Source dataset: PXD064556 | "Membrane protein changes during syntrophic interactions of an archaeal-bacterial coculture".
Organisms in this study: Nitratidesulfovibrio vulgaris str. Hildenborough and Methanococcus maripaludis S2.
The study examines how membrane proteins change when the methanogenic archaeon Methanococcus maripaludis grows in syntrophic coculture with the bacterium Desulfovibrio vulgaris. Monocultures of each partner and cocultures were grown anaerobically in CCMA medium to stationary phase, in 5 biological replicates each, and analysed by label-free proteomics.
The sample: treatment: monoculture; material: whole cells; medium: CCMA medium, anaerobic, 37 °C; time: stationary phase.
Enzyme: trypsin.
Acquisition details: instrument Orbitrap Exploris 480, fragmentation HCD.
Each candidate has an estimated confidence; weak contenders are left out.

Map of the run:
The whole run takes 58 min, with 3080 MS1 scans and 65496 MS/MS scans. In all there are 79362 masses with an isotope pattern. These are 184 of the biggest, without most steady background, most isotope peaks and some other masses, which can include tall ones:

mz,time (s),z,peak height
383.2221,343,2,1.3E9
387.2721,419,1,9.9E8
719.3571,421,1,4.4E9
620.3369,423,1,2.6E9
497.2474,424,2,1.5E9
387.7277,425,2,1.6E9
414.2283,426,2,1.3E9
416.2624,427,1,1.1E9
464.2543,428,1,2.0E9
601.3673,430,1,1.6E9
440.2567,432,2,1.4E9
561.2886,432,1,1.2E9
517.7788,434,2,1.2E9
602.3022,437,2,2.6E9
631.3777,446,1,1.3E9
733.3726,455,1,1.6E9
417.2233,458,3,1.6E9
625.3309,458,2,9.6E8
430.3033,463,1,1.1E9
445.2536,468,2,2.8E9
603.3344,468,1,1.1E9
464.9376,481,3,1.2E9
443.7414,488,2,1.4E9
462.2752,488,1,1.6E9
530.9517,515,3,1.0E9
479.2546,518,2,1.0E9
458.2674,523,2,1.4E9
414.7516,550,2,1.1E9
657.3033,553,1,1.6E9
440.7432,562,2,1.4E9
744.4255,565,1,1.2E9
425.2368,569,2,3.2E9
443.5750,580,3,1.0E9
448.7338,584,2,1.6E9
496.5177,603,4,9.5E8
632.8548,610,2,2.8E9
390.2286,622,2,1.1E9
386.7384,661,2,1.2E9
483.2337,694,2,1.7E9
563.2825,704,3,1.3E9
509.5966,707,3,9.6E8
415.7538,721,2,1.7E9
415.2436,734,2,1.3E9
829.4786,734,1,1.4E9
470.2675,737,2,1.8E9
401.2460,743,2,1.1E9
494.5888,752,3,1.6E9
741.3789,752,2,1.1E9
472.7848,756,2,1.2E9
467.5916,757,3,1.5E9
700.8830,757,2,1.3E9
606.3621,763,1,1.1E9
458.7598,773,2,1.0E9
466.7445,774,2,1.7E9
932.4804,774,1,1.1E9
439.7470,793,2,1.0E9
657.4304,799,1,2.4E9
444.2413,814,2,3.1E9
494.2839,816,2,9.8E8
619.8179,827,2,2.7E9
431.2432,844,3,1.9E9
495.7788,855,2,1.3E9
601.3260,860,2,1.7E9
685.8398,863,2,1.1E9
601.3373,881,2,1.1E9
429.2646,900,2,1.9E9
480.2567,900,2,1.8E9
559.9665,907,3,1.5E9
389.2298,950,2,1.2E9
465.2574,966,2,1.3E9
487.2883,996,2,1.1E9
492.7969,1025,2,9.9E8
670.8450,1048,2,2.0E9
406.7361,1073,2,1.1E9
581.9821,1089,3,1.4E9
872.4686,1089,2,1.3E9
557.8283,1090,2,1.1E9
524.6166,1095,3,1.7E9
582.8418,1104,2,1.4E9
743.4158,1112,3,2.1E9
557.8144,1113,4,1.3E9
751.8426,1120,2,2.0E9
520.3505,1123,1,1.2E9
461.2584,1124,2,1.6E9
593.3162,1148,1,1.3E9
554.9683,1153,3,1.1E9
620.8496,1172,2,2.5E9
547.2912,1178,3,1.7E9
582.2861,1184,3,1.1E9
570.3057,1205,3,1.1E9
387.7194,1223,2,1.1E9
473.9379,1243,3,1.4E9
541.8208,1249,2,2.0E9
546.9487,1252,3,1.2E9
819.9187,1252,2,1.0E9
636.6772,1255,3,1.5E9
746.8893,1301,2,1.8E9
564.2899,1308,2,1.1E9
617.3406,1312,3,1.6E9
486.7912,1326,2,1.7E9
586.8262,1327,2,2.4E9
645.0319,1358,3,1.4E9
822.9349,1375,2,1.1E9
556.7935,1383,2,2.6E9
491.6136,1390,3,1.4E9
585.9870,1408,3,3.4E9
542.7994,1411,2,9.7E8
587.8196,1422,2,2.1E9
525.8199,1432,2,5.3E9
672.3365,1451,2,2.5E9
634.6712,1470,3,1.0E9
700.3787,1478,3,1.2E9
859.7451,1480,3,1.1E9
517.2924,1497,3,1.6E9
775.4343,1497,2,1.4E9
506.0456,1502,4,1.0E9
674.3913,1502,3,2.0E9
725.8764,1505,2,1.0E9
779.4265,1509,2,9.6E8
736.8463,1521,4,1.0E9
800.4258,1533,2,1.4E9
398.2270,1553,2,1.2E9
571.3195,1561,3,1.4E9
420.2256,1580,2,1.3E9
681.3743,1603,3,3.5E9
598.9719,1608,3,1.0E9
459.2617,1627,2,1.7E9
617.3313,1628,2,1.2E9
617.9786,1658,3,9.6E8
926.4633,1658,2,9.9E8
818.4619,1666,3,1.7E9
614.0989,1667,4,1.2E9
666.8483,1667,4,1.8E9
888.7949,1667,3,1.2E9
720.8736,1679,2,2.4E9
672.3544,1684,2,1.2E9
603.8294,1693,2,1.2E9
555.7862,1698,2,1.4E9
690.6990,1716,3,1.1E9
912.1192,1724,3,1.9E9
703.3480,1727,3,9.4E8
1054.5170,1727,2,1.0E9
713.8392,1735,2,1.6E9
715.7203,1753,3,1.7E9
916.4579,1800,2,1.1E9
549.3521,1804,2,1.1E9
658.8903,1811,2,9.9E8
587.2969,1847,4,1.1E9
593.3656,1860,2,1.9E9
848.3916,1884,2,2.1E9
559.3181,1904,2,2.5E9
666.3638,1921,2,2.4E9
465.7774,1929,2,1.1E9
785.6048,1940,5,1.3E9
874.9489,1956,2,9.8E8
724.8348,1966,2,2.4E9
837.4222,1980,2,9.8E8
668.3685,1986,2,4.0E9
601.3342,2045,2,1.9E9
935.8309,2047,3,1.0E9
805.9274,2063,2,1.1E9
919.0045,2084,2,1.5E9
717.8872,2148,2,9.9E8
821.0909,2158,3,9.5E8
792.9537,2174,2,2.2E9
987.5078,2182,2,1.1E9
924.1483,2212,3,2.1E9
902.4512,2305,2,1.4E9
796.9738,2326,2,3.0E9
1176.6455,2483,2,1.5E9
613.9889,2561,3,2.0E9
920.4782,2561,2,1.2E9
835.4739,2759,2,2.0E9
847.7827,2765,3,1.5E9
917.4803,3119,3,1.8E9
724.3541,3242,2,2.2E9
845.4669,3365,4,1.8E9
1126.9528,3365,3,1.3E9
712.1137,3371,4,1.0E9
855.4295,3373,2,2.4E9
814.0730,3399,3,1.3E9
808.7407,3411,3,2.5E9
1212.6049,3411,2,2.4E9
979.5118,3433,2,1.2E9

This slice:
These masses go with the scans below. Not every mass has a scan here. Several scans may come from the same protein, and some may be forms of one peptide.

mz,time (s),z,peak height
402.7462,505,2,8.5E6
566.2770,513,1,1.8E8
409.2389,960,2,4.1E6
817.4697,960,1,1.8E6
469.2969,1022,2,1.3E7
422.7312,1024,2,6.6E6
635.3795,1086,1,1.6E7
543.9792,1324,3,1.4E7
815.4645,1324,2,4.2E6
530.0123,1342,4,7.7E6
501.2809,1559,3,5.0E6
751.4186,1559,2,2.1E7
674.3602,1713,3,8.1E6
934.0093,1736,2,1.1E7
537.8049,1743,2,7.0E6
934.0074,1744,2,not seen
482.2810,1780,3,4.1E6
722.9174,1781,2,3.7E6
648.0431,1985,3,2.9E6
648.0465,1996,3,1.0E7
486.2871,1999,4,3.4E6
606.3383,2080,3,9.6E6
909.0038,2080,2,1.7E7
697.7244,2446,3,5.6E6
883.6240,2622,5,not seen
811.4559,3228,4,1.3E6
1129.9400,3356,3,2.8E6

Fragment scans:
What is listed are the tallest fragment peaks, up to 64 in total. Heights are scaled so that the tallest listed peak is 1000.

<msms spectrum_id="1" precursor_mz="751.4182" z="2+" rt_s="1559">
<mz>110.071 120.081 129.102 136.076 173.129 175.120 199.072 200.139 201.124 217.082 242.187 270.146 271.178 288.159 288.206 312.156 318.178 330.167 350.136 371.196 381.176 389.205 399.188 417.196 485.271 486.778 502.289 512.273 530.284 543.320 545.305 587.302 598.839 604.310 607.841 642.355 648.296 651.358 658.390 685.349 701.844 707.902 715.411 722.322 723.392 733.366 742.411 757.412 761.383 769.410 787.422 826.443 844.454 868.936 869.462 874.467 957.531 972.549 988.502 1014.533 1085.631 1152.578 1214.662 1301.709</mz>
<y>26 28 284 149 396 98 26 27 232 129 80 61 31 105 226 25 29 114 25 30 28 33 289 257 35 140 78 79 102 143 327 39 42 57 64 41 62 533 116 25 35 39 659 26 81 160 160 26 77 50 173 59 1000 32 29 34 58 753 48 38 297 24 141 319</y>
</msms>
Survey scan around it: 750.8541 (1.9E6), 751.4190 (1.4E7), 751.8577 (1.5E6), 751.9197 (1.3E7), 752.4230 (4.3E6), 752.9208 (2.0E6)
Peptide matches:
1. SISELKEGIGAELR (99%)
Peaks accounted for: [(173.129, "a2"), (175.120, "y1"), (199.072, "internal-SE-H2O"), (201.124, "b2"), (217.082, "internal-SE"), (242.187, "internal-LK"), (270.146, "b3-H2O"), (271.178, "y2-NH3"), (288.159, "b3"), (288.206, "y2"), (312.156, "internal-ISE-H2O"), (330.167, "internal-ISE"), (371.196, "internal-IGAE"), (389.205, "a4"), (399.188, "b4-H2O"), (417.196, "b4"), (486.778, "y9++"), (502.289, "a5"), (512.273, "b5-H2O"), (530.284, "b5"), (543.320, "y10++"), (545.305, "y5"), (598.839, "y11-H2O++"), (607.841, "y11++"), (642.355, "y12-H2O++"), (651.358, "y12++"), (707.902, "y13++"), (715.411, "y7"), (742.411, "p-H2O++"), (769.410, "b7-H2O"), (787.422, "b7"), (957.531, "b9"), (972.549, "y9"), (1085.631, "y10"), (1301.709, "y12")]

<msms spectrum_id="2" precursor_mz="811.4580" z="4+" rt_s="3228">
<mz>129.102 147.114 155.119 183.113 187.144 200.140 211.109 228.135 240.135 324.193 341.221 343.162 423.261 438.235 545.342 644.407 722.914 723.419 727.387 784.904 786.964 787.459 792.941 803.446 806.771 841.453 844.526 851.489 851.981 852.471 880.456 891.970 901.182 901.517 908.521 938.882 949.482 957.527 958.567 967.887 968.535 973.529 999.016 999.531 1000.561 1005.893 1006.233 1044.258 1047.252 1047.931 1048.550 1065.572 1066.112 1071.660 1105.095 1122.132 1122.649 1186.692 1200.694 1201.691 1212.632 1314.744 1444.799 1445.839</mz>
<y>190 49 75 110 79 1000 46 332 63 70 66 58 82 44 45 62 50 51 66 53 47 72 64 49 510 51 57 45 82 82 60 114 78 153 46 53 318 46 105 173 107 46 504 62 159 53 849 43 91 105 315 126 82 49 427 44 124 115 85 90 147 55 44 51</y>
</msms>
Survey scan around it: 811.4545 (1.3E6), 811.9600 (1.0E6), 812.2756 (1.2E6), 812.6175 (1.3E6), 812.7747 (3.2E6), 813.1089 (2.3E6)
Peptide matches:
1. NIDSIDTIKLSDIIEKMIEINSIVRIEK (90%)
Peaks accounted for: [(129.102, "y1-H2O"), (147.114, "y1"), (200.140, "a2"), (211.109, "b2-NH3"), (228.135, "b2"), (343.162, "b3"), (545.342, "y4"), (644.407, "y5"), (722.914, "y12++"), (723.419, "y12++ 13C"), (786.964, "y13++"), (787.459, "y13++ 13C"), (844.526, "y7"), (851.489, "y14++"), (958.567, "y8"), (1005.893, "y26+++"), (1071.660, "y9"), (1122.132, "y19++"), (1200.694, "y10"), (1201.691, "y10 13C")]

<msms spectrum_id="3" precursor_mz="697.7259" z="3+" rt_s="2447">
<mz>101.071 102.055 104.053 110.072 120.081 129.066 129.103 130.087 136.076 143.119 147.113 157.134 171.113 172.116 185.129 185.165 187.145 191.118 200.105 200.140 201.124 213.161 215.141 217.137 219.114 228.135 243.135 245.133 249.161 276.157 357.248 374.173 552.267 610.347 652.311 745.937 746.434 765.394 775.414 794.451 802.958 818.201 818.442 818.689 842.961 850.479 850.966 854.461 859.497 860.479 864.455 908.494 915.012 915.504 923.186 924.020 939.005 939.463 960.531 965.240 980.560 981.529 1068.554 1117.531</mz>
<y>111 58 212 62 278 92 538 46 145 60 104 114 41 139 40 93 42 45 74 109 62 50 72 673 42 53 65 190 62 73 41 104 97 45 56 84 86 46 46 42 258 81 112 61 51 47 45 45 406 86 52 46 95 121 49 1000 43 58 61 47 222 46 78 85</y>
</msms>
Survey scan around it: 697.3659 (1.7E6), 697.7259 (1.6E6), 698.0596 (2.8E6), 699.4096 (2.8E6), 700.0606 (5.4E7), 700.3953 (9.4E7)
Peptide matches:
1. MIEINSIVRIEKIFEEK (99%)
Peaks accounted for: [(102.055, "E immonium"), (104.053, "M immonium"), (120.081, "F immonium"), (129.103, "y1-H2O"), (130.087, "y1-NH3"), (147.113, "y1"), (185.165, "internal-IV-CO"), (200.140, "internal-IN-CO"), (201.124, "internal-SI"), (213.161, "internal-IV"), (215.141, "internal-IE-CO"), (217.137, "a2"), (228.135, "internal-IN"), (243.135, "internal-IE"), (245.133, "b2"), (276.157, "y2"), (374.173, "b3"), (552.267, "y4"), (745.937, "y12++"), (746.434, "y12++ 13C"), (794.451, "y13-NH3++"), (802.958, "y13++"), (850.479, "y14-H2O++"), (859.497, "y14++"), (908.494, "b15++"), (915.012, "y15-H2O++"), (915.504, "y15-NH3++"), (924.020, "y15++"), (980.560, "y16++")]

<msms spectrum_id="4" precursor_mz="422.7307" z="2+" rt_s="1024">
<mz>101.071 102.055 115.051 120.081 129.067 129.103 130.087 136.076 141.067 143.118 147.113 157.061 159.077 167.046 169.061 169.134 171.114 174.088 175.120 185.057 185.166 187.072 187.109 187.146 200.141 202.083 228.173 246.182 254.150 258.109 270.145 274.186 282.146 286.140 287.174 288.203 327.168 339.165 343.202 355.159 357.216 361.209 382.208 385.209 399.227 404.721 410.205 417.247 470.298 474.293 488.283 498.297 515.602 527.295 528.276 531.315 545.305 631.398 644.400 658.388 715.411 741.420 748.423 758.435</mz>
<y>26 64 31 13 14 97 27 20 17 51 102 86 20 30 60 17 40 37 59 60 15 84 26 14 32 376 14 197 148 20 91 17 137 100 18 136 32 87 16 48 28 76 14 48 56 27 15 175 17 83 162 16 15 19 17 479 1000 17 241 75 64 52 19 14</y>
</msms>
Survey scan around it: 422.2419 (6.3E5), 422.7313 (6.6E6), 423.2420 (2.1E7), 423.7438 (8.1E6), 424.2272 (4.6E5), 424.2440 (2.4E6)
Relative to scan 1, the neutral mass is about 657.37 Da lighter. Shared peaks include that scan's y1, y2, y5 and y7.
Peptide matches:
1. EGIGAELR (99%)
Peaks accounted for: [(101.071, "internal-GA-CO"), (102.055, "a1"), (129.067, "internal-GA"), (143.118, "internal-GI-CO"), (159.077, "a2"), (169.061, "b2-H2O"), (171.114, "internal-GI"), (175.120, "y1"), (187.072, "b2"), (258.109, "internal-GAE"), (282.146, "b3-H2O"), (288.203, "y2"), (339.165, "b4-H2O"), (410.205, "b5-H2O"), (417.247, "y3"), (488.283, "y4"), (527.295, "y5-H2O"), (528.276, "y5-NH3"), (545.305, "y5"), (658.388, "y6"), (715.411, "y7")]
Another precursor seems to contribute: SNIGIDVK [z=2] - y1 147.113, b2 202.083, y2 246.182, y3 361.209, y4 474.293, y5 531.315, y6 644.400

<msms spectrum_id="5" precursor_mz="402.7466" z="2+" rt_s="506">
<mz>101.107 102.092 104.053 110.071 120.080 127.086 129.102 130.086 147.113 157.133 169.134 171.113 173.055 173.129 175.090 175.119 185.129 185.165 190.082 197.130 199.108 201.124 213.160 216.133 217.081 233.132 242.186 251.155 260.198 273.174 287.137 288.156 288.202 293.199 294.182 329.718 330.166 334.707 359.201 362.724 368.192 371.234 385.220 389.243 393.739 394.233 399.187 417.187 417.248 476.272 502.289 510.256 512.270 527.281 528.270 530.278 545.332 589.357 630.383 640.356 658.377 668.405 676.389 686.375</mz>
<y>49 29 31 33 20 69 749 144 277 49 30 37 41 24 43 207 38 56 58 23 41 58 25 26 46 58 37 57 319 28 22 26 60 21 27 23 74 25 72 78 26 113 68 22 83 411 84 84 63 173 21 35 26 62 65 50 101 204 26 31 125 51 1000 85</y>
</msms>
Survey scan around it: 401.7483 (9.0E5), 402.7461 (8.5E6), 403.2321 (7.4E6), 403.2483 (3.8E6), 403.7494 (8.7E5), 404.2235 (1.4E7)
Peptide matches:
1. KSISELK (95%)
Peaks accounted for: [(101.107, "a1"), (129.102, "y1-H2O"), (130.086, "y1-NH3"), (147.113, "y1"), (173.129, "internal-SI-CO"), (199.108, "b2-NH3"), (201.124, "internal-SI"), (216.133, "b2"), (217.081, "internal-SE"), (242.186, "y2-H2O"), (260.198, "y2"), (288.156, "internal-SIS"), (330.166, "internal-ISE"), (389.243, "y3"), (393.739, "p-H2O++"), (394.233, "p-NH3++"), (476.272, "y4"), (527.281, "b5-H2O"), (528.270, "b5-NH3"), (589.357, "y5"), (630.383, "a6"), (658.377, "b6"), (676.389, "y6")]

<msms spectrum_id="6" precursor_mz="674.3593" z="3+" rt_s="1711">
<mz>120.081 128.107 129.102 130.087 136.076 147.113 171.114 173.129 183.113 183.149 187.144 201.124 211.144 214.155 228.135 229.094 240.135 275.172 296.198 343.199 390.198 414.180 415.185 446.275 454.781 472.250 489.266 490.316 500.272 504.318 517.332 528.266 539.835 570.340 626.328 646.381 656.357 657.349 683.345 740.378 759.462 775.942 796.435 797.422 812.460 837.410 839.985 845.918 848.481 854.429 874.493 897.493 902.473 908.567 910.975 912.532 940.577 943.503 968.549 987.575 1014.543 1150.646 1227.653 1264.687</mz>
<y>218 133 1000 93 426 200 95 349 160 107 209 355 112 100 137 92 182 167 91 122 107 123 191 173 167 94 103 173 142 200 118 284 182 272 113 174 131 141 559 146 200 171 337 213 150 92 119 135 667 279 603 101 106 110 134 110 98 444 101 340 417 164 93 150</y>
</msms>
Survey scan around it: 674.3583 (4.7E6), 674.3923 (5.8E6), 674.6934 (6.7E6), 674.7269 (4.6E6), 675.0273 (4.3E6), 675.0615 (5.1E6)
Peptide matches:
1. VTLNNNTNYLDLEELKK (99%)
Peaks accounted for: [(129.102, "y1-H2O"), (130.087, "y1-NH3"), (136.076, "Y immonium"), (147.113, "y1"), (173.129, "a2"), (183.113, "b2-H2O"), (201.124, "b2"), (296.198, "b3-H2O"), (500.272, "internal-EELK"), (517.332, "y4"), (646.381, "y5"), (740.378, "y12++"), (759.462, "y6"), (797.422, "y13++"), (845.918, "y14-NH3++"), (854.429, "y14++"), (874.493, "y7"), (902.473, "y15-NH3++"), (910.975, "y15++"), (987.575, "y8"), (1150.646, "y9"), (1264.687, "y10")]

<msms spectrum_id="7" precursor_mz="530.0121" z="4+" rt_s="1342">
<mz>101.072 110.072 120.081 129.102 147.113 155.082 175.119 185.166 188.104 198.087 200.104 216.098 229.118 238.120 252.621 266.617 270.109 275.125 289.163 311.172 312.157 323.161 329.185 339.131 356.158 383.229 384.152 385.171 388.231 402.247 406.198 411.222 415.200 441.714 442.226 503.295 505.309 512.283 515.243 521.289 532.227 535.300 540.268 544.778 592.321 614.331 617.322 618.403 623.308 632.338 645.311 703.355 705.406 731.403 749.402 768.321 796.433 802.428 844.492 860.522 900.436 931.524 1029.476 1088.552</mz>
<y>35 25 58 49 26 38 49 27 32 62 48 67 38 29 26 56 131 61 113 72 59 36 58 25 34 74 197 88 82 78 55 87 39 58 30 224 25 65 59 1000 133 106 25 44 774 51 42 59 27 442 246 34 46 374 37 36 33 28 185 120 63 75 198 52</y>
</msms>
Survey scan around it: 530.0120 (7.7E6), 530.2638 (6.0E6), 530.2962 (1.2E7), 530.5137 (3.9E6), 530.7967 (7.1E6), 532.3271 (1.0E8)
Peptide matches: not identified

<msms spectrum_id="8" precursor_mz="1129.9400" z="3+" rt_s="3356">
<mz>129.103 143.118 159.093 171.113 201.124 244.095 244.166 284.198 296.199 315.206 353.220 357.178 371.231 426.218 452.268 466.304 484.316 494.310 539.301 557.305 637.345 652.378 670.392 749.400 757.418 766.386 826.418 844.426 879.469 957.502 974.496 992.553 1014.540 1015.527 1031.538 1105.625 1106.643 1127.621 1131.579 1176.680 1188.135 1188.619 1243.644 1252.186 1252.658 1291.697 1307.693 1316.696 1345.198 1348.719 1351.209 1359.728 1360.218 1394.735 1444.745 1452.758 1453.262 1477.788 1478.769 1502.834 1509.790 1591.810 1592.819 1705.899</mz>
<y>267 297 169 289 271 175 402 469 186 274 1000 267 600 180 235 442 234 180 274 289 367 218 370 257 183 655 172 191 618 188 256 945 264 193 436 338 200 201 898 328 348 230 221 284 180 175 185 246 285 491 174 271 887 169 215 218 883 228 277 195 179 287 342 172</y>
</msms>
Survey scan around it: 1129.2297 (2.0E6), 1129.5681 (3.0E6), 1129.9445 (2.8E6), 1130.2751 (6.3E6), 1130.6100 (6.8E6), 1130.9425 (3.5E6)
Peptide matches:
1. GLLSLWSEQISLLNELNEGDAILIENAHAPK (99%)
Peaks accounted for: [(129.103, "y1-H2O"), (143.118, "a2"), (159.093, "W immonium"), (171.113, "b2"), (201.124, "internal-LS"), (244.095, "internal-NE"), (244.166, "y2"), (284.198, "b3"), (315.206, "y3"), (353.220, "b4-H2O"), (357.178, "internal-LNE"), (371.231, "b4"), (452.268, "y4"), (466.304, "b5-H2O"), (484.316, "b5"), (637.345, "y6"), (652.378, "b6-H2O"), (670.392, "b6"), (757.418, "b7"), (766.386, "y7"), (844.426, "y16-NH3++"), (879.469, "y8"), (974.496, "y18++"), (992.553, "y9"), (1014.540, "b9"), (1105.625, "y10"), (1127.621, "b10"), (1176.680, "y11"), (1291.697, "y12"), (1307.693, "y24-NH3++"), (1348.719, "y13"), (1351.209, "y25-NH3++"), (1359.728, "y25++"), (1452.758, "y26++"), (1477.788, "y14"), (1591.810, "y15"), (1592.819, "y15 13C")]

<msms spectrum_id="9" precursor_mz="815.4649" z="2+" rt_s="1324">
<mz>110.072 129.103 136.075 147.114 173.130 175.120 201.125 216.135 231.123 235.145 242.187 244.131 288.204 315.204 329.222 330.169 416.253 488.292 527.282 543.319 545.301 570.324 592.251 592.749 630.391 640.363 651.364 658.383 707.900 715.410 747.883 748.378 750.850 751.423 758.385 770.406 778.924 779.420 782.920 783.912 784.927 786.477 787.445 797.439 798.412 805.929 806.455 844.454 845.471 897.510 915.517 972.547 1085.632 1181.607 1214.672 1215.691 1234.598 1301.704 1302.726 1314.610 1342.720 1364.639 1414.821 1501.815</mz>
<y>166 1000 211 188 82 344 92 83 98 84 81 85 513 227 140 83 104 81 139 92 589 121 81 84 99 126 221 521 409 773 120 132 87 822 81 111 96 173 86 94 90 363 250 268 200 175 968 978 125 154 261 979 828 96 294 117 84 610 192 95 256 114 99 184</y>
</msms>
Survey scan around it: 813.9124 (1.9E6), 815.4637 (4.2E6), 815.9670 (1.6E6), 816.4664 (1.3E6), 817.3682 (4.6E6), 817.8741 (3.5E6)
Against scan 1, this peptide measures about 128.09 Da heavier. The peaks in common include scan 1's y1, y2, y7, y12, y12++ and y13++. Shifted by that mass: that scan's b2 to 329.222 (b3 here), b3 to 416.253 (b4 here), b4 to 545.301 (b5 here), b5 to 658.383 (b6 here), b7 to 915.517 (b8 here).
Peptide matches:
1. KSISELKEGIGAELR (99%)
Peaks accounted for: [(173.130, "internal-SI-CO"), (175.120, "y1"), (201.125, "internal-SI"), (216.135, "b2"), (242.187, "internal-LK"), (288.204, "y2"), (329.222, "b3"), (330.169, "internal-ISE"), (416.253, "b4"), (488.292, "y4"), (527.282, "b5-H2O"), (543.319, "b10++"), (545.301, "b5"), (640.363, "b6-H2O"), (651.364, "y12++"), (658.383, "b6"), (707.900, "y13++"), (715.410, "y7"), (751.423, "y14++"), (786.477, "b7"), (806.455, "p-H2O++"), (844.454, "y8"), (897.510, "b8-H2O"), (915.517, "b8"), (972.547, "b9"), (1085.632, "b10"), (1214.672, "y11"), (1301.704, "y12"), (1342.720, "b13"), (1414.821, "y13"), (1501.815, "y14")]

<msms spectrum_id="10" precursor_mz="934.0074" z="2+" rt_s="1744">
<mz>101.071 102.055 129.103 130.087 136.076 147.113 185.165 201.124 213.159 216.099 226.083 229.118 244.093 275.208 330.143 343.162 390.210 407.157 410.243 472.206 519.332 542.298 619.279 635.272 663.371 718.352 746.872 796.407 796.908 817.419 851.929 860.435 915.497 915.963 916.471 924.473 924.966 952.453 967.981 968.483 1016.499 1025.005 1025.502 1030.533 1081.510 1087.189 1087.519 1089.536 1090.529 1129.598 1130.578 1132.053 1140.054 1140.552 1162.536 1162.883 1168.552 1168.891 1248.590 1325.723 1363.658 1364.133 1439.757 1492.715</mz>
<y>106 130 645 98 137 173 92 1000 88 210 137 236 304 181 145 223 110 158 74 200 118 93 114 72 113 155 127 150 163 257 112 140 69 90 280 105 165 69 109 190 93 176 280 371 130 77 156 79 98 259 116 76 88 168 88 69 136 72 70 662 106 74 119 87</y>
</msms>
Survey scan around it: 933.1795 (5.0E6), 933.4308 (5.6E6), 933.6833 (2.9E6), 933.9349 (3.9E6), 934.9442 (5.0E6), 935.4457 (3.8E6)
Peptide matches:
1. IVSQNPVVNVVVNDGSAR (99%)
Peaks accounted for: [(101.071, "Q immonium"), (185.165, "a2"), (213.159, "b2"), (216.099, "internal-GSA"), (330.143, "internal-SQN"), (390.210, "y4"), (410.243, "b4-H2O"), (542.298, "b5"), (619.279, "y6"), (663.371, "y13++"), (718.352, "y7"), (817.419, "y8"), (916.471, "y9"), (1030.533, "y10"), (1129.598, "y11"), (1325.723, "y13"), (1439.757, "y14")]

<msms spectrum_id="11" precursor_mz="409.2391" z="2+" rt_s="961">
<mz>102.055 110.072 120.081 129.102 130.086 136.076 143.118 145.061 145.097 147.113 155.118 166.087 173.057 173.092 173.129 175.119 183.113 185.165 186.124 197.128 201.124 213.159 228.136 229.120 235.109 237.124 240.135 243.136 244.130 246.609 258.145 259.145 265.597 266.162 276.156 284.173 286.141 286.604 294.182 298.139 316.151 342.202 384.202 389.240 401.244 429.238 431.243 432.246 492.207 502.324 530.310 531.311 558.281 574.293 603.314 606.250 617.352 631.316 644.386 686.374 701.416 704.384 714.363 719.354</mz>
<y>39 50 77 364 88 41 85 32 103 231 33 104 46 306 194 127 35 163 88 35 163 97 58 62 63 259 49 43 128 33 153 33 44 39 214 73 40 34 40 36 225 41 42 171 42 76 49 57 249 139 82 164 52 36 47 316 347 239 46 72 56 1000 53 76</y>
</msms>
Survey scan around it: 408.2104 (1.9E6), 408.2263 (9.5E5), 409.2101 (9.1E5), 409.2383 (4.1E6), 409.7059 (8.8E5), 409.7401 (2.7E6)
Peptide matches:
1. LSDIIEK (98%)
Peaks accounted for: [(102.055, "E immonium"), (129.102, "y1-H2O"), (130.086, "y1-NH3"), (147.113, "y1"), (173.129, "a2"), (183.113, "b2-H2O"), (201.124, "b2"), (229.120, "internal-DI"), (243.136, "internal-IE"), (258.145, "y2-H2O"), (276.156, "y2"), (298.139, "b3-H2O"), (316.151, "b3"), (342.202, "internal-DII"), (389.240, "y3"), (429.238, "b4"), (502.324, "y4"), (617.352, "y5"), (686.374, "y6-H2O"), (704.384, "y6")]

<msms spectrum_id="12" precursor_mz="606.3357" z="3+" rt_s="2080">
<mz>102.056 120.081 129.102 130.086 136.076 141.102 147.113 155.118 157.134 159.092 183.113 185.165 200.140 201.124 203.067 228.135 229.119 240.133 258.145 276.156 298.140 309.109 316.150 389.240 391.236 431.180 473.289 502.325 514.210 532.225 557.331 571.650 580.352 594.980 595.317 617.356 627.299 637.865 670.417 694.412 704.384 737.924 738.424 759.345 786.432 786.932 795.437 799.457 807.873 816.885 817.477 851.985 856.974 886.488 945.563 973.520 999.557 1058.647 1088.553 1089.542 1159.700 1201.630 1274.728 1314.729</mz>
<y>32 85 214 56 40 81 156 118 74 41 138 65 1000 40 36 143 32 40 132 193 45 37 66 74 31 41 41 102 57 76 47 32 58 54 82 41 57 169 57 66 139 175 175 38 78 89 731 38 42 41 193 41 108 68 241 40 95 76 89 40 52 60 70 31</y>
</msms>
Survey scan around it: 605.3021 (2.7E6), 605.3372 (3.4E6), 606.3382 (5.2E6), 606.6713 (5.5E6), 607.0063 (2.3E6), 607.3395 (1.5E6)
Relative to scan 11, the neutral mass is about 999.52 Da heavier. Shared peaks include that scan's y1, y2, y3, y4, y5 and y6.
Peptide matches:
1. NIDSIDTIKLSDIIEK (99%)
Peaks accounted for: [(102.056, "E immonium"), (129.102, "y1-H2O"), (130.086, "y1-NH3"), (147.113, "y1"), (183.113, "internal-SI-H2O"), (200.140, "a2"), (201.124, "internal-SI"), (203.067, "internal-DS"), (228.135, "b2"), (229.119, "internal-ID"), (258.145, "y2-H2O"), (276.156, "y2"), (298.140, "internal-IDS-H2O"), (316.150, "internal-IDS"), (389.240, "y3"), (431.180, "internal-DSID"), (473.289, "y8++"), (502.325, "y4"), (580.352, "y10++"), (617.356, "y5"), (637.865, "y11++"), (694.412, "y12++"), (704.384, "y6"), (737.924, "y13++"), (738.424, "y13++ 13C"), (786.432, "y14-H2O++"), (786.932, "y14-NH3++"), (795.437, "y14++"), (799.457, "y7-H2O"), (851.985, "y15++"), (945.563, "y8"), (1058.647, "y9"), (1159.700, "y10"), (1274.728, "y11")]

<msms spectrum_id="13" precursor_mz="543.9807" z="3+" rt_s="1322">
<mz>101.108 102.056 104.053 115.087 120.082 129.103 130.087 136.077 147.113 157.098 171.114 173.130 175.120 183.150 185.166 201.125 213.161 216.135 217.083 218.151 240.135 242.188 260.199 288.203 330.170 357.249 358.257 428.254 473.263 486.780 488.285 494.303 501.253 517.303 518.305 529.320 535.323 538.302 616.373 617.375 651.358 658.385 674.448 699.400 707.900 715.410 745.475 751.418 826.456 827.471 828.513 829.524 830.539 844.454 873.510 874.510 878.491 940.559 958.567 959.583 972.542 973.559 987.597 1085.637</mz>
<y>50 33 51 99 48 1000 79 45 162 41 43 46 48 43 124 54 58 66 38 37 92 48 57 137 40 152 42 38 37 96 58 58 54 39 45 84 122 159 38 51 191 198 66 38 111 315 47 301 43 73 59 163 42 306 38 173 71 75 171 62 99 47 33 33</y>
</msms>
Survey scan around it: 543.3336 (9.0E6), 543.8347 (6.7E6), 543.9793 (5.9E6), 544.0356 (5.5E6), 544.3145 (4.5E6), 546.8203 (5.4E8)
The same neutral mass as scan 9, at another charge and at about the same time. The peaks in common include scan 9's y1, y2, y4, y7, y8, y12++, y13++ and y14++.
Peptide matches:
1. KSISELKEGIGAELR (99%)
Peaks accounted for: [(101.108, "a1"), (102.056, "E immonium"), (175.120, "y1"), (216.135, "b2"), (288.203, "y2"), (330.170, "internal-ISE"), (428.254, "internal-LKEG"), (486.780, "b9++"), (488.285, "y4"), (538.302, "p-NH3+++"), (651.358, "y12++"), (658.385, "b6"), (707.900, "y13++"), (715.410, "y7"), (751.418, "y14++"), (826.456, "y8-H2O"), (844.454, "y8"), (972.542, "b9"), (1085.637, "b10")]

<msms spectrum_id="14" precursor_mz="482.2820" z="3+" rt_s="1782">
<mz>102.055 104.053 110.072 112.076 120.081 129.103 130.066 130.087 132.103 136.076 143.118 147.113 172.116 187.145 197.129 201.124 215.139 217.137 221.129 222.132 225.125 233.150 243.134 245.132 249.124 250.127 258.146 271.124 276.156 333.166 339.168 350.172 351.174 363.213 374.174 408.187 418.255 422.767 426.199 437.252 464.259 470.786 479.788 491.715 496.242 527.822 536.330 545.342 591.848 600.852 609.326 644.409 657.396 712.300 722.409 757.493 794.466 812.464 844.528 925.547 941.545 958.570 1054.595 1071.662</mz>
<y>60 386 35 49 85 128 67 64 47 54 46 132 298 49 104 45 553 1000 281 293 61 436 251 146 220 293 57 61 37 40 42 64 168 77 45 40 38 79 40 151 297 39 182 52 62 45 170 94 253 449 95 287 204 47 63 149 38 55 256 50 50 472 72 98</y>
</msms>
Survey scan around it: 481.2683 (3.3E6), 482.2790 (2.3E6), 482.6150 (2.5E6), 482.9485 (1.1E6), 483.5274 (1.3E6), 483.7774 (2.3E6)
Relative to scan 3, this peptide measures about 646.33 Da lighter. Recurring here: scan 3's b2, b3, y1 and y2. Moved by the same mass, divided by the ion's charge: that scan's y12++ to 422.767 (y7++ here), y13++ to 479.788 (y8++ here), y14++ to 536.330 (y9++ here), y15++ to 600.852 (y10++ here), y16++ to 657.396 (y11++ here).
Peptide matches:
1. MIEINSIVRIEK (99%)
Peaks accounted for: [(102.055, "E immonium"), (104.053, "M immonium"), (129.103, "y1-H2O"), (130.087, "y1-NH3"), (147.113, "y1"), (201.124, "internal-SI"), (215.139, "internal-IE-CO"), (217.137, "a2"), (225.125, "internal-IE-H2O"), (243.134, "internal-IE"), (245.132, "b2"), (258.146, "y2-H2O"), (276.156, "y2"), (374.174, "b3"), (422.767, "y7++"), (470.786, "y8-H2O++"), (479.788, "y8++"), (527.822, "y9-NH3++"), (536.330, "y9++"), (545.342, "y4"), (591.848, "y10-H2O++"), (600.852, "y10++"), (644.409, "y5"), (657.396, "y11++"), (757.493, "y6"), (844.528, "y7"), (941.545, "y8-NH3"), (958.570, "y8"), (1071.662, "y9")]

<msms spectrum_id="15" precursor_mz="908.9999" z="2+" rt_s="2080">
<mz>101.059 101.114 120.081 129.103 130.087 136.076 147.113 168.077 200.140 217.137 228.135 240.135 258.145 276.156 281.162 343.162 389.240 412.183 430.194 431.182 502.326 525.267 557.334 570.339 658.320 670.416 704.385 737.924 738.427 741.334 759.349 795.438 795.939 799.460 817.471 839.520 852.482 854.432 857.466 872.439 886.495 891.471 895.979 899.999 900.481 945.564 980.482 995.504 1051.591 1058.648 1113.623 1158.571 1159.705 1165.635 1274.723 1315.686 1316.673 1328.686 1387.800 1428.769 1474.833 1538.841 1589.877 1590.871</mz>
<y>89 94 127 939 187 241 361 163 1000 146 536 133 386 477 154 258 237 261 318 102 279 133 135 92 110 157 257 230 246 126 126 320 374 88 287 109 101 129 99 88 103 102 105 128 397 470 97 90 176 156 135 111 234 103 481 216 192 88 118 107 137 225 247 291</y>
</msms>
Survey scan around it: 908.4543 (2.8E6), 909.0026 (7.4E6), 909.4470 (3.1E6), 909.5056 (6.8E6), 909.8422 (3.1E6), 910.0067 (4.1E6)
Same neutral mass as scan 12, at another charge and at about the same time. Shared peaks include scan 12's y4, y6, y8, y9, y10, y11, y13++ and y14++.
Peptide matches:
1. NIDSIDTIKLSDIIEK (99%)
Peaks accounted for: [(129.103, "y1-H2O"), (130.087, "y1-NH3"), (147.113, "y1"), (200.140, "a2"), (228.135, "b2"), (258.145, "y2-H2O"), (276.156, "y2"), (343.162, "b3"), (389.240, "y3"), (412.183, "b4-H2O"), (430.194, "b4"), (502.326, "y4"), (525.267, "b5-H2O"), (704.385, "y6"), (737.924, "y13++"), (738.427, "y13++ 13C"), (759.349, "b7"), (795.438, "y14++"), (795.939, "y14++ 13C"), (799.460, "y7-H2O"), (817.471, "y7"), (854.432, "b8-H2O"), (872.439, "b8"), (899.999, "p-H2O++"), (900.481, "p-NH3++"), (945.564, "y8"), (1058.648, "y9"), (1113.623, "b10"), (1159.705, "y10"), (1274.723, "y11"), (1315.686, "b12"), (1387.800, "y12"), (1428.769, "b13"), (1474.833, "y13"), (1589.877, "y14"), (1590.871, "y14 13C")]

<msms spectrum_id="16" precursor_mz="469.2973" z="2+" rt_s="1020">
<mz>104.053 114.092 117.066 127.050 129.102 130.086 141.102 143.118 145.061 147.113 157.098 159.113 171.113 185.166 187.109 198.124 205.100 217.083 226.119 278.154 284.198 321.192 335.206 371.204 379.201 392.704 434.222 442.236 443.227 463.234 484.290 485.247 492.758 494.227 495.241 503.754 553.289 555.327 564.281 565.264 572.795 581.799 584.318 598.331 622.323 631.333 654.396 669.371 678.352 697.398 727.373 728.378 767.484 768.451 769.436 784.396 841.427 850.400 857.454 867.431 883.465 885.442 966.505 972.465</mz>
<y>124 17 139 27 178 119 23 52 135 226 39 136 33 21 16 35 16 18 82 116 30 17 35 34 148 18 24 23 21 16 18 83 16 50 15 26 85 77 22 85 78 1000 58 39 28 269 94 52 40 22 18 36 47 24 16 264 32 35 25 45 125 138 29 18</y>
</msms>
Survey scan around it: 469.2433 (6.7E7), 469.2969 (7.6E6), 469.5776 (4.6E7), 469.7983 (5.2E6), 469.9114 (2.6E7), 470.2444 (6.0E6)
Peptide matches:
1. GLIVAIHSK (90%)
Peaks accounted for: [(129.102, "y1-H2O"), (130.086, "y1-NH3"), (143.118, "a2"), (147.113, "y1"), (171.113, "b2"), (284.198, "b3"), (371.204, "y3"), (484.290, "y4"), (555.327, "y5"), (654.396, "y6"), (767.484, "y7")]
Another precursor seems to contribute: GSVGVRGDIADTMK [z=3] - b2 145.061, y2 278.154, y3 379.201, y4 494.227, y5 565.264, y6 678.352, y8 850.400

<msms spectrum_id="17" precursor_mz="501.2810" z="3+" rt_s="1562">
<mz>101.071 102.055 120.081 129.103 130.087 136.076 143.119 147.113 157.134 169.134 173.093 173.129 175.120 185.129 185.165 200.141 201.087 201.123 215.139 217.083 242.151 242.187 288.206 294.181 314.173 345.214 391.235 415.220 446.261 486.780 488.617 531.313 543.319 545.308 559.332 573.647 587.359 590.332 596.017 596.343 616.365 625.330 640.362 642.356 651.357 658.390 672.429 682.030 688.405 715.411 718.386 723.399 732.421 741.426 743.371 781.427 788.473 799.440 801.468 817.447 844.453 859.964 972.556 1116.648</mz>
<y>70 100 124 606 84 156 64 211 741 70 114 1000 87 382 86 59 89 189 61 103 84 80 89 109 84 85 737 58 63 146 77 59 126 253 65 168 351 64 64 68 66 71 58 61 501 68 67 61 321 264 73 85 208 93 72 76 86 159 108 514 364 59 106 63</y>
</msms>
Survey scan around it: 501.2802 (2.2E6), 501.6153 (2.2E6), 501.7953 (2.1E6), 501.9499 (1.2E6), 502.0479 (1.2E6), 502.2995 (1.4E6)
The same neutral mass as scan 1, at another charge and at about the same time. Shared peaks include scan 1's y1, y2, y5, y7, y9, y9++, y10++ and y12++.
Peptide matches:
1. SISELKEGIGAELR (99%)
Peaks accounted for: [(102.055, "E immonium"), (173.129, "a2"), (175.120, "y1"), (201.123, "b2"), (242.151, "internal-IGA"), (288.206, "y2"), (314.173, "internal-AEL"), (486.780, "y9++"), (543.319, "y10++"), (545.308, "y5"), (640.362, "b6-H2O"), (642.356, "y12-H2O++"), (651.357, "y12++"), (658.390, "b6"), (715.411, "y7"), (844.453, "b8"), (972.556, "y9")]

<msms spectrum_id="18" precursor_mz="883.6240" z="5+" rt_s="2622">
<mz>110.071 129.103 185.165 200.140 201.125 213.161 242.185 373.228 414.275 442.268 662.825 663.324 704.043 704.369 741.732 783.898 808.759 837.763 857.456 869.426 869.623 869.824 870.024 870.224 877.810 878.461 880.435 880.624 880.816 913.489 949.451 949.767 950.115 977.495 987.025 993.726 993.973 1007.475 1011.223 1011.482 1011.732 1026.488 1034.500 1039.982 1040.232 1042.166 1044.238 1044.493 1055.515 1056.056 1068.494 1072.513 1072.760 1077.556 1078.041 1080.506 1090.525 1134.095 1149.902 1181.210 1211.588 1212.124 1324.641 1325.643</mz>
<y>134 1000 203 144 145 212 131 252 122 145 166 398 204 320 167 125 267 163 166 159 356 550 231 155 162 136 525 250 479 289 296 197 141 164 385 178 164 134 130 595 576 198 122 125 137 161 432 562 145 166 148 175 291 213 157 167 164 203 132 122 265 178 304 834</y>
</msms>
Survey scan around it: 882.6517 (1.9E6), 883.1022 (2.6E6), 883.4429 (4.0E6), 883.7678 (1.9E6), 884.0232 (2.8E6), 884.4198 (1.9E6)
Peptide matches: no peptide assigned

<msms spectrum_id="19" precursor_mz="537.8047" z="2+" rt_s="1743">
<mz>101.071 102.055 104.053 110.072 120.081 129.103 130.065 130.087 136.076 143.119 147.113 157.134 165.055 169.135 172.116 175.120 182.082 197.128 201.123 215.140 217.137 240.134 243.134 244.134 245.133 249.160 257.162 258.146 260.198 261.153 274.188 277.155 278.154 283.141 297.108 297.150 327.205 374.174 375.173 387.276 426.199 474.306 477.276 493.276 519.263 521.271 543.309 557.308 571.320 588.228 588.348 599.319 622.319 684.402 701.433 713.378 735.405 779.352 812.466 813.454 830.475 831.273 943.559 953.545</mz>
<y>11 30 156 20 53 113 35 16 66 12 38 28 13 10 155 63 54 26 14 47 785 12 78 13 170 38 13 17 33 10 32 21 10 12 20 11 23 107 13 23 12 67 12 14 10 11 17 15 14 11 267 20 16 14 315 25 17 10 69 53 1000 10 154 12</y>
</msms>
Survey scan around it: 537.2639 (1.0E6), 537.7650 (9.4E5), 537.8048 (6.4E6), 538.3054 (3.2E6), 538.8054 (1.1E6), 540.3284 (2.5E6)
Compared with scan 14, the neutral mass is about 370.23 Da lighter. Shared peaks include that scan's b2 and b3. Moved by the same mass: that scan's y5 to 274.188 (y2 here), y7 to 474.306 (y4 here), y8 to 588.348 (y5 here), y9 to 701.433 (y6 here).
Peptide matches:
1. MIEINSIVR (99%)
Peaks accounted for: [(102.055, "E immonium"), (104.053, "M immonium"), (175.120, "y1"), (201.123, "internal-SI"), (215.140, "internal-IE-CO"), (217.137, "a2"), (243.134, "internal-IE"), (245.133, "b2"), (257.162, "y2-NH3"), (274.188, "y2"), (374.174, "b3"), (387.276, "y3"), (474.306, "y4"), (571.320, "y5-NH3"), (588.348, "y5"), (684.402, "y6-NH3"), (701.433, "y6"), (812.466, "y7-H2O"), (813.454, "y7-NH3"), (830.475, "y7"), (943.559, "y8")]

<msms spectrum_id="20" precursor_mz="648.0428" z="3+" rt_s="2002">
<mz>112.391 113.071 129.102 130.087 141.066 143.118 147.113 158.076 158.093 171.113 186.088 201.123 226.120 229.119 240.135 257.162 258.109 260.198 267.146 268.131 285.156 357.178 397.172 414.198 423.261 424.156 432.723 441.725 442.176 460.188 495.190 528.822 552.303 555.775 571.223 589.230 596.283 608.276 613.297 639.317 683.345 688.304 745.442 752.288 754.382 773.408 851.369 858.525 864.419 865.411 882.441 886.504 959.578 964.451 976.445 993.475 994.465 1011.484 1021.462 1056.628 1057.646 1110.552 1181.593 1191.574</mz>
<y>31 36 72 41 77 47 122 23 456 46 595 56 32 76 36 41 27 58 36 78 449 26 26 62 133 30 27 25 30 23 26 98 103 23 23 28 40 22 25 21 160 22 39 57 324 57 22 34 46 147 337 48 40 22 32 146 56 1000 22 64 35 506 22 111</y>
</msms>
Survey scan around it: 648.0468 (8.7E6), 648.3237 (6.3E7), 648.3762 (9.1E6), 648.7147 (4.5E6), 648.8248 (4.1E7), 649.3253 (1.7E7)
Peptide matches:
1. ISKIESDLPTIDELLKK (90%)
Peaks accounted for: [(129.102, "y1-H2O"), (130.087, "y1-NH3"), (147.113, "y1"), (201.123, "b2"), (528.822, "y9++"), (745.442, "y6"), (773.408, "b7"), (858.525, "y7"), (886.504, "b8"), (959.578, "y8"), (1056.628, "y9")]
Another precursor seems to contribute: NAVEQAMEYIK [z=2] - b2 186.088, y2 260.198, b3 285.156, b4 414.198, y3 423.261, y4 552.303, b6 613.297, y5 683.345, y6 754.382, y7 882.441, y8 1011.484, y9 1110.552, y10 1181.593

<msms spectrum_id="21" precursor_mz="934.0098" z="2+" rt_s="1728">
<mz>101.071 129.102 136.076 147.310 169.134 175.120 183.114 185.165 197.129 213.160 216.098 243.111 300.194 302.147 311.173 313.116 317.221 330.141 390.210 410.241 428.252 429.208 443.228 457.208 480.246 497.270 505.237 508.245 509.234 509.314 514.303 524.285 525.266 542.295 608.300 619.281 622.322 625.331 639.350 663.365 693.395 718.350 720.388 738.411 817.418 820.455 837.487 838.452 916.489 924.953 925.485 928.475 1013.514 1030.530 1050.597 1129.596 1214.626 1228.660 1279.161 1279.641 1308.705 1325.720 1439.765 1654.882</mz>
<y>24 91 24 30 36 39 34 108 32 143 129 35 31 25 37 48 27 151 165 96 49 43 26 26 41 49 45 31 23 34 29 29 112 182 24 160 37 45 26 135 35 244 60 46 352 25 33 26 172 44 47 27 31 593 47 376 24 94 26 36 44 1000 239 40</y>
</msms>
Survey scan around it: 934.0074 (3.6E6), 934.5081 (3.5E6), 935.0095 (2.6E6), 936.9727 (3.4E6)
The same precursor as scan 10 and at about the same time. Shared peaks include scan 10's y7, y8, y9, y10, y11, y13, y13++ and y14.
Peptide matches:
1. IVSQNPVVNVVVNDGSAR (99%)
Peaks accounted for: [(101.071, "Q immonium"), (169.134, "internal-PV-CO"), (175.120, "y1"), (185.165, "a2"), (197.129, "internal-PV"), (213.160, "b2"), (216.098, "internal-SQ"), (243.111, "internal-QN"), (300.194, "b3"), (311.173, "internal-NPV"), (330.141, "internal-SQN"), (390.210, "y4"), (410.241, "b4-H2O"), (428.252, "b4"), (429.208, "internal-VSQN"), (505.237, "y5"), (509.314, "internal-PVVNV"), (514.303, "a5"), (524.285, "b5-H2O"), (525.266, "b5-NH3"), (542.295, "b5"), (619.281, "y6"), (622.322, "b6-NH3"), (639.350, "b6"), (663.365, "y13++"), (718.350, "y7"), (720.388, "y14++"), (738.411, "b7"), (817.418, "y8"), (820.455, "b8-NH3"), (837.487, "b8"), (916.489, "y9"), (925.485, "p-NH3++"), (1013.514, "y10-NH3"), (1030.530, "y10"), (1050.597, "b10"), (1129.596, "y11"), (1228.660, "y12"), (1308.705, "y13-NH3"), (1325.720, "y13"), (1439.765, "y14")]

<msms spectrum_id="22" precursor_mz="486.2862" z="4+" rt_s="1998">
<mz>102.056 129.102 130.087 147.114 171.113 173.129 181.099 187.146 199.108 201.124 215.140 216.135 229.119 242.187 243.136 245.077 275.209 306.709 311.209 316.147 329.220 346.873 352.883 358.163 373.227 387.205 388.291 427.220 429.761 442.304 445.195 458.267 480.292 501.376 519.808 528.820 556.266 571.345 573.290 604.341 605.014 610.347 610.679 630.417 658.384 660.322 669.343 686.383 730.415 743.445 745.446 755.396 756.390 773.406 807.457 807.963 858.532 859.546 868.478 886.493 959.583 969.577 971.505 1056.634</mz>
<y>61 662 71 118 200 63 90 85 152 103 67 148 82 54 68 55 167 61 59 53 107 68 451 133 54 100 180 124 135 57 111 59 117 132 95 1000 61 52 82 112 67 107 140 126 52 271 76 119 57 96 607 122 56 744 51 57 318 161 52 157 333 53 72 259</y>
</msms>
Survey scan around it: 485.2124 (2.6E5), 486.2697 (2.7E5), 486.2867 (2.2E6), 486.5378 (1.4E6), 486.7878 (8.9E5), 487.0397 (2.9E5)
Same neutral mass as scan 20, in a different charge state and at about the same time. The peaks in common include that scan's b7, b8, y1, y6, y7, y8, y9 and y9++.
Peptide matches:
1. ISKIESDLPTIDELLKK (99%)
Peaks accounted for: [(102.056, "E immonium"), (129.102, "y1-H2O"), (130.087, "y1-NH3"), (147.114, "y1"), (171.113, "internal-PT-CO"), (173.129, "a2"), (181.099, "internal-PT-H2O"), (187.146, "internal-TI-CO"), (199.108, "internal-PT"), (201.124, "b2"), (215.140, "internal-TI"), (216.135, "internal-SK"), (229.119, "internal-DL"), (242.187, "internal-KI"), (243.136, "internal-IE"), (245.077, "internal-DE"), (275.209, "y2"), (306.709, "y5-H2O++"), (311.209, "b3-H2O"), (329.220, "b3"), (352.883, "y9+++"), (358.163, "internal-IDE"), (373.227, "y6++"), (387.205, "b7++"), (388.291, "y3"), (427.220, "internal-DLPT"), (442.304, "b4"), (445.195, "internal-IESD"), (480.292, "y8++"), (501.376, "y4"), (519.808, "y9-H2O++"), (528.820, "y9++"), (556.266, "internal-PTIDE"), (571.345, "b5"), (610.347, "y16+++"), (610.679, "y16+++ 13C"), (630.417, "y5"), (658.384, "b6"), (669.343, "internal-PTIDEL"), (686.383, "y12++"), (745.446, "y6"), (755.396, "b7-H2O"), (756.390, "b7-NH3"), (773.406, "b7"), (807.457, "y14++"), (807.963, "y14++ 13C"), (858.532, "y7"), (868.478, "b8-H2O"), (886.493, "b8"), (959.583, "y8"), (1056.634, "y9")]

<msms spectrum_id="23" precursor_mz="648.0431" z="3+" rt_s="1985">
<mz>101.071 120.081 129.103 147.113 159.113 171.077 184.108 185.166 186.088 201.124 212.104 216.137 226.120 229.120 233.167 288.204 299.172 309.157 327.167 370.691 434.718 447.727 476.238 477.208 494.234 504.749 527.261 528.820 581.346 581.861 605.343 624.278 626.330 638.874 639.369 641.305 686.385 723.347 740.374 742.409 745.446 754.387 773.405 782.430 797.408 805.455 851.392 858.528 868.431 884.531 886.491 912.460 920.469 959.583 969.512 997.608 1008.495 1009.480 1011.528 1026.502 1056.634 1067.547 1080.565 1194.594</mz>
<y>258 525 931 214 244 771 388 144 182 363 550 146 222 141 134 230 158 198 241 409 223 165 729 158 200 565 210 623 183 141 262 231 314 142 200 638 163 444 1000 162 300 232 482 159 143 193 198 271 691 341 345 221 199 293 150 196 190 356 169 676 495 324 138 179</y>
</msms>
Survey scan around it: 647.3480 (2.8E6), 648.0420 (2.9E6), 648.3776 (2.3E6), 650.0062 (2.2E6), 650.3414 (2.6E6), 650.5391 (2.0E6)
The same precursor as scan 20 and at about the same time. The peaks in common include scan 20's b7, b8, y1, y6, y7, y8, y9 and y9++.
Peptide matches:
1. ISKIESDLPTIDELLKK (99%)
Peaks accounted for: [(129.103, "y1-H2O"), (147.113, "y1"), (201.124, "b2"), (528.820, "y9++"), (686.385, "y12++"), (745.446, "y6"), (773.405, "b7"), (858.528, "y7"), (886.491, "b8"), (959.583, "y8"), (1056.634, "y9")]

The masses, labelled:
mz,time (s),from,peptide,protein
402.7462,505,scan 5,KSISELK,Replication factor A1 (Q6M0Z6)
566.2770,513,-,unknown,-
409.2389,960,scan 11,LSDIIEK,Replication factor A1 (Q6M0Z6)
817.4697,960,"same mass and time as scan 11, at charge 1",LSDIIEK,Replication factor A1 (Q6M0Z6)
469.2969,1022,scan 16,GLIVAIHSK,Replication factor A1 (Q6M0Z6)
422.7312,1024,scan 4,EGIGAELR,Replication factor A1 (Q6M0Z6)
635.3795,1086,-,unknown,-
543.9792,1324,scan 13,KSISELKEGIGAELR,Replication factor A1 (Q6M0Z6)
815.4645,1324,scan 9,KSISELKEGIGAELR,Replication factor A1 (Q6M0Z6)
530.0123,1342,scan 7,unknown,-
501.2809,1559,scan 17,SISELKEGIGAELR,Replication factor A1 (Q6M0Z6)
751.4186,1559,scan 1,SISELKEGIGAELR,Replication factor A1 (Q6M0Z6)
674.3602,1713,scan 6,VTLNNNTNYLDLEELKK,Replication factor A1 (Q6M0Z6)
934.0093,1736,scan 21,IVSQNPVVNVVVNDGSAR,Replication factor A1 (Q6M0Z6)
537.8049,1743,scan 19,MIEINSIVR,Replication factor A1 (Q6M0Z6)
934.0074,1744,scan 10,IVSQNPVVNVVVNDGSAR,Replication factor A1 (Q6M0Z6)
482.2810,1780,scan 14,MIEINSIVRIEK,Replication factor A1 (Q6M0Z6)
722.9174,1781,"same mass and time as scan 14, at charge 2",MIEINSIVRIEK,Replication factor A1 (Q6M0Z6)
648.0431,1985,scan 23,ISKIESDLPTIDELLKK,Replication factor A1 (Q6M0Z6)
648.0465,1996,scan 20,ISKIESDLPTIDELLKK,Replication factor A1 (Q6M0Z6)
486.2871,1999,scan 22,ISKIESDLPTIDELLKK,Replication factor A1 (Q6M0Z6)
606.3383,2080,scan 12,NIDSIDTIKLSDIIEK,Replication factor A1 (Q6M0Z6)
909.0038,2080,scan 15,NIDSIDTIKLSDIIEK,Replication factor A1 (Q6M0Z6)
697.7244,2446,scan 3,MIEINSIVRIEKIFEEK,Replication factor A1 (Q6M0Z6)
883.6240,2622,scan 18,unknown,-
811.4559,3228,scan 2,NIDSIDTIKLSDIIEKMIEINSIVRIEK,Replication factor A1 (Q6M0Z6)
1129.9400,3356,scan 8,GLLSLWSEQISLLNELNEGDAILIENAHAPK,Replication factor A1 (Q6M0Z6)

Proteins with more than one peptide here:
- Scans 1, 2, 3, 4, 5, 6, 8, 9, 10, 11, 12, 13, 14, 15, 16, 17, 19, 20, 21, 22 and 23: 15 peptides of Replication factor A1 (MMP0122, Q6M0Z6). These scans cover residues 26-107, 123-139, 150-173 and 228-244 of its 302 residues.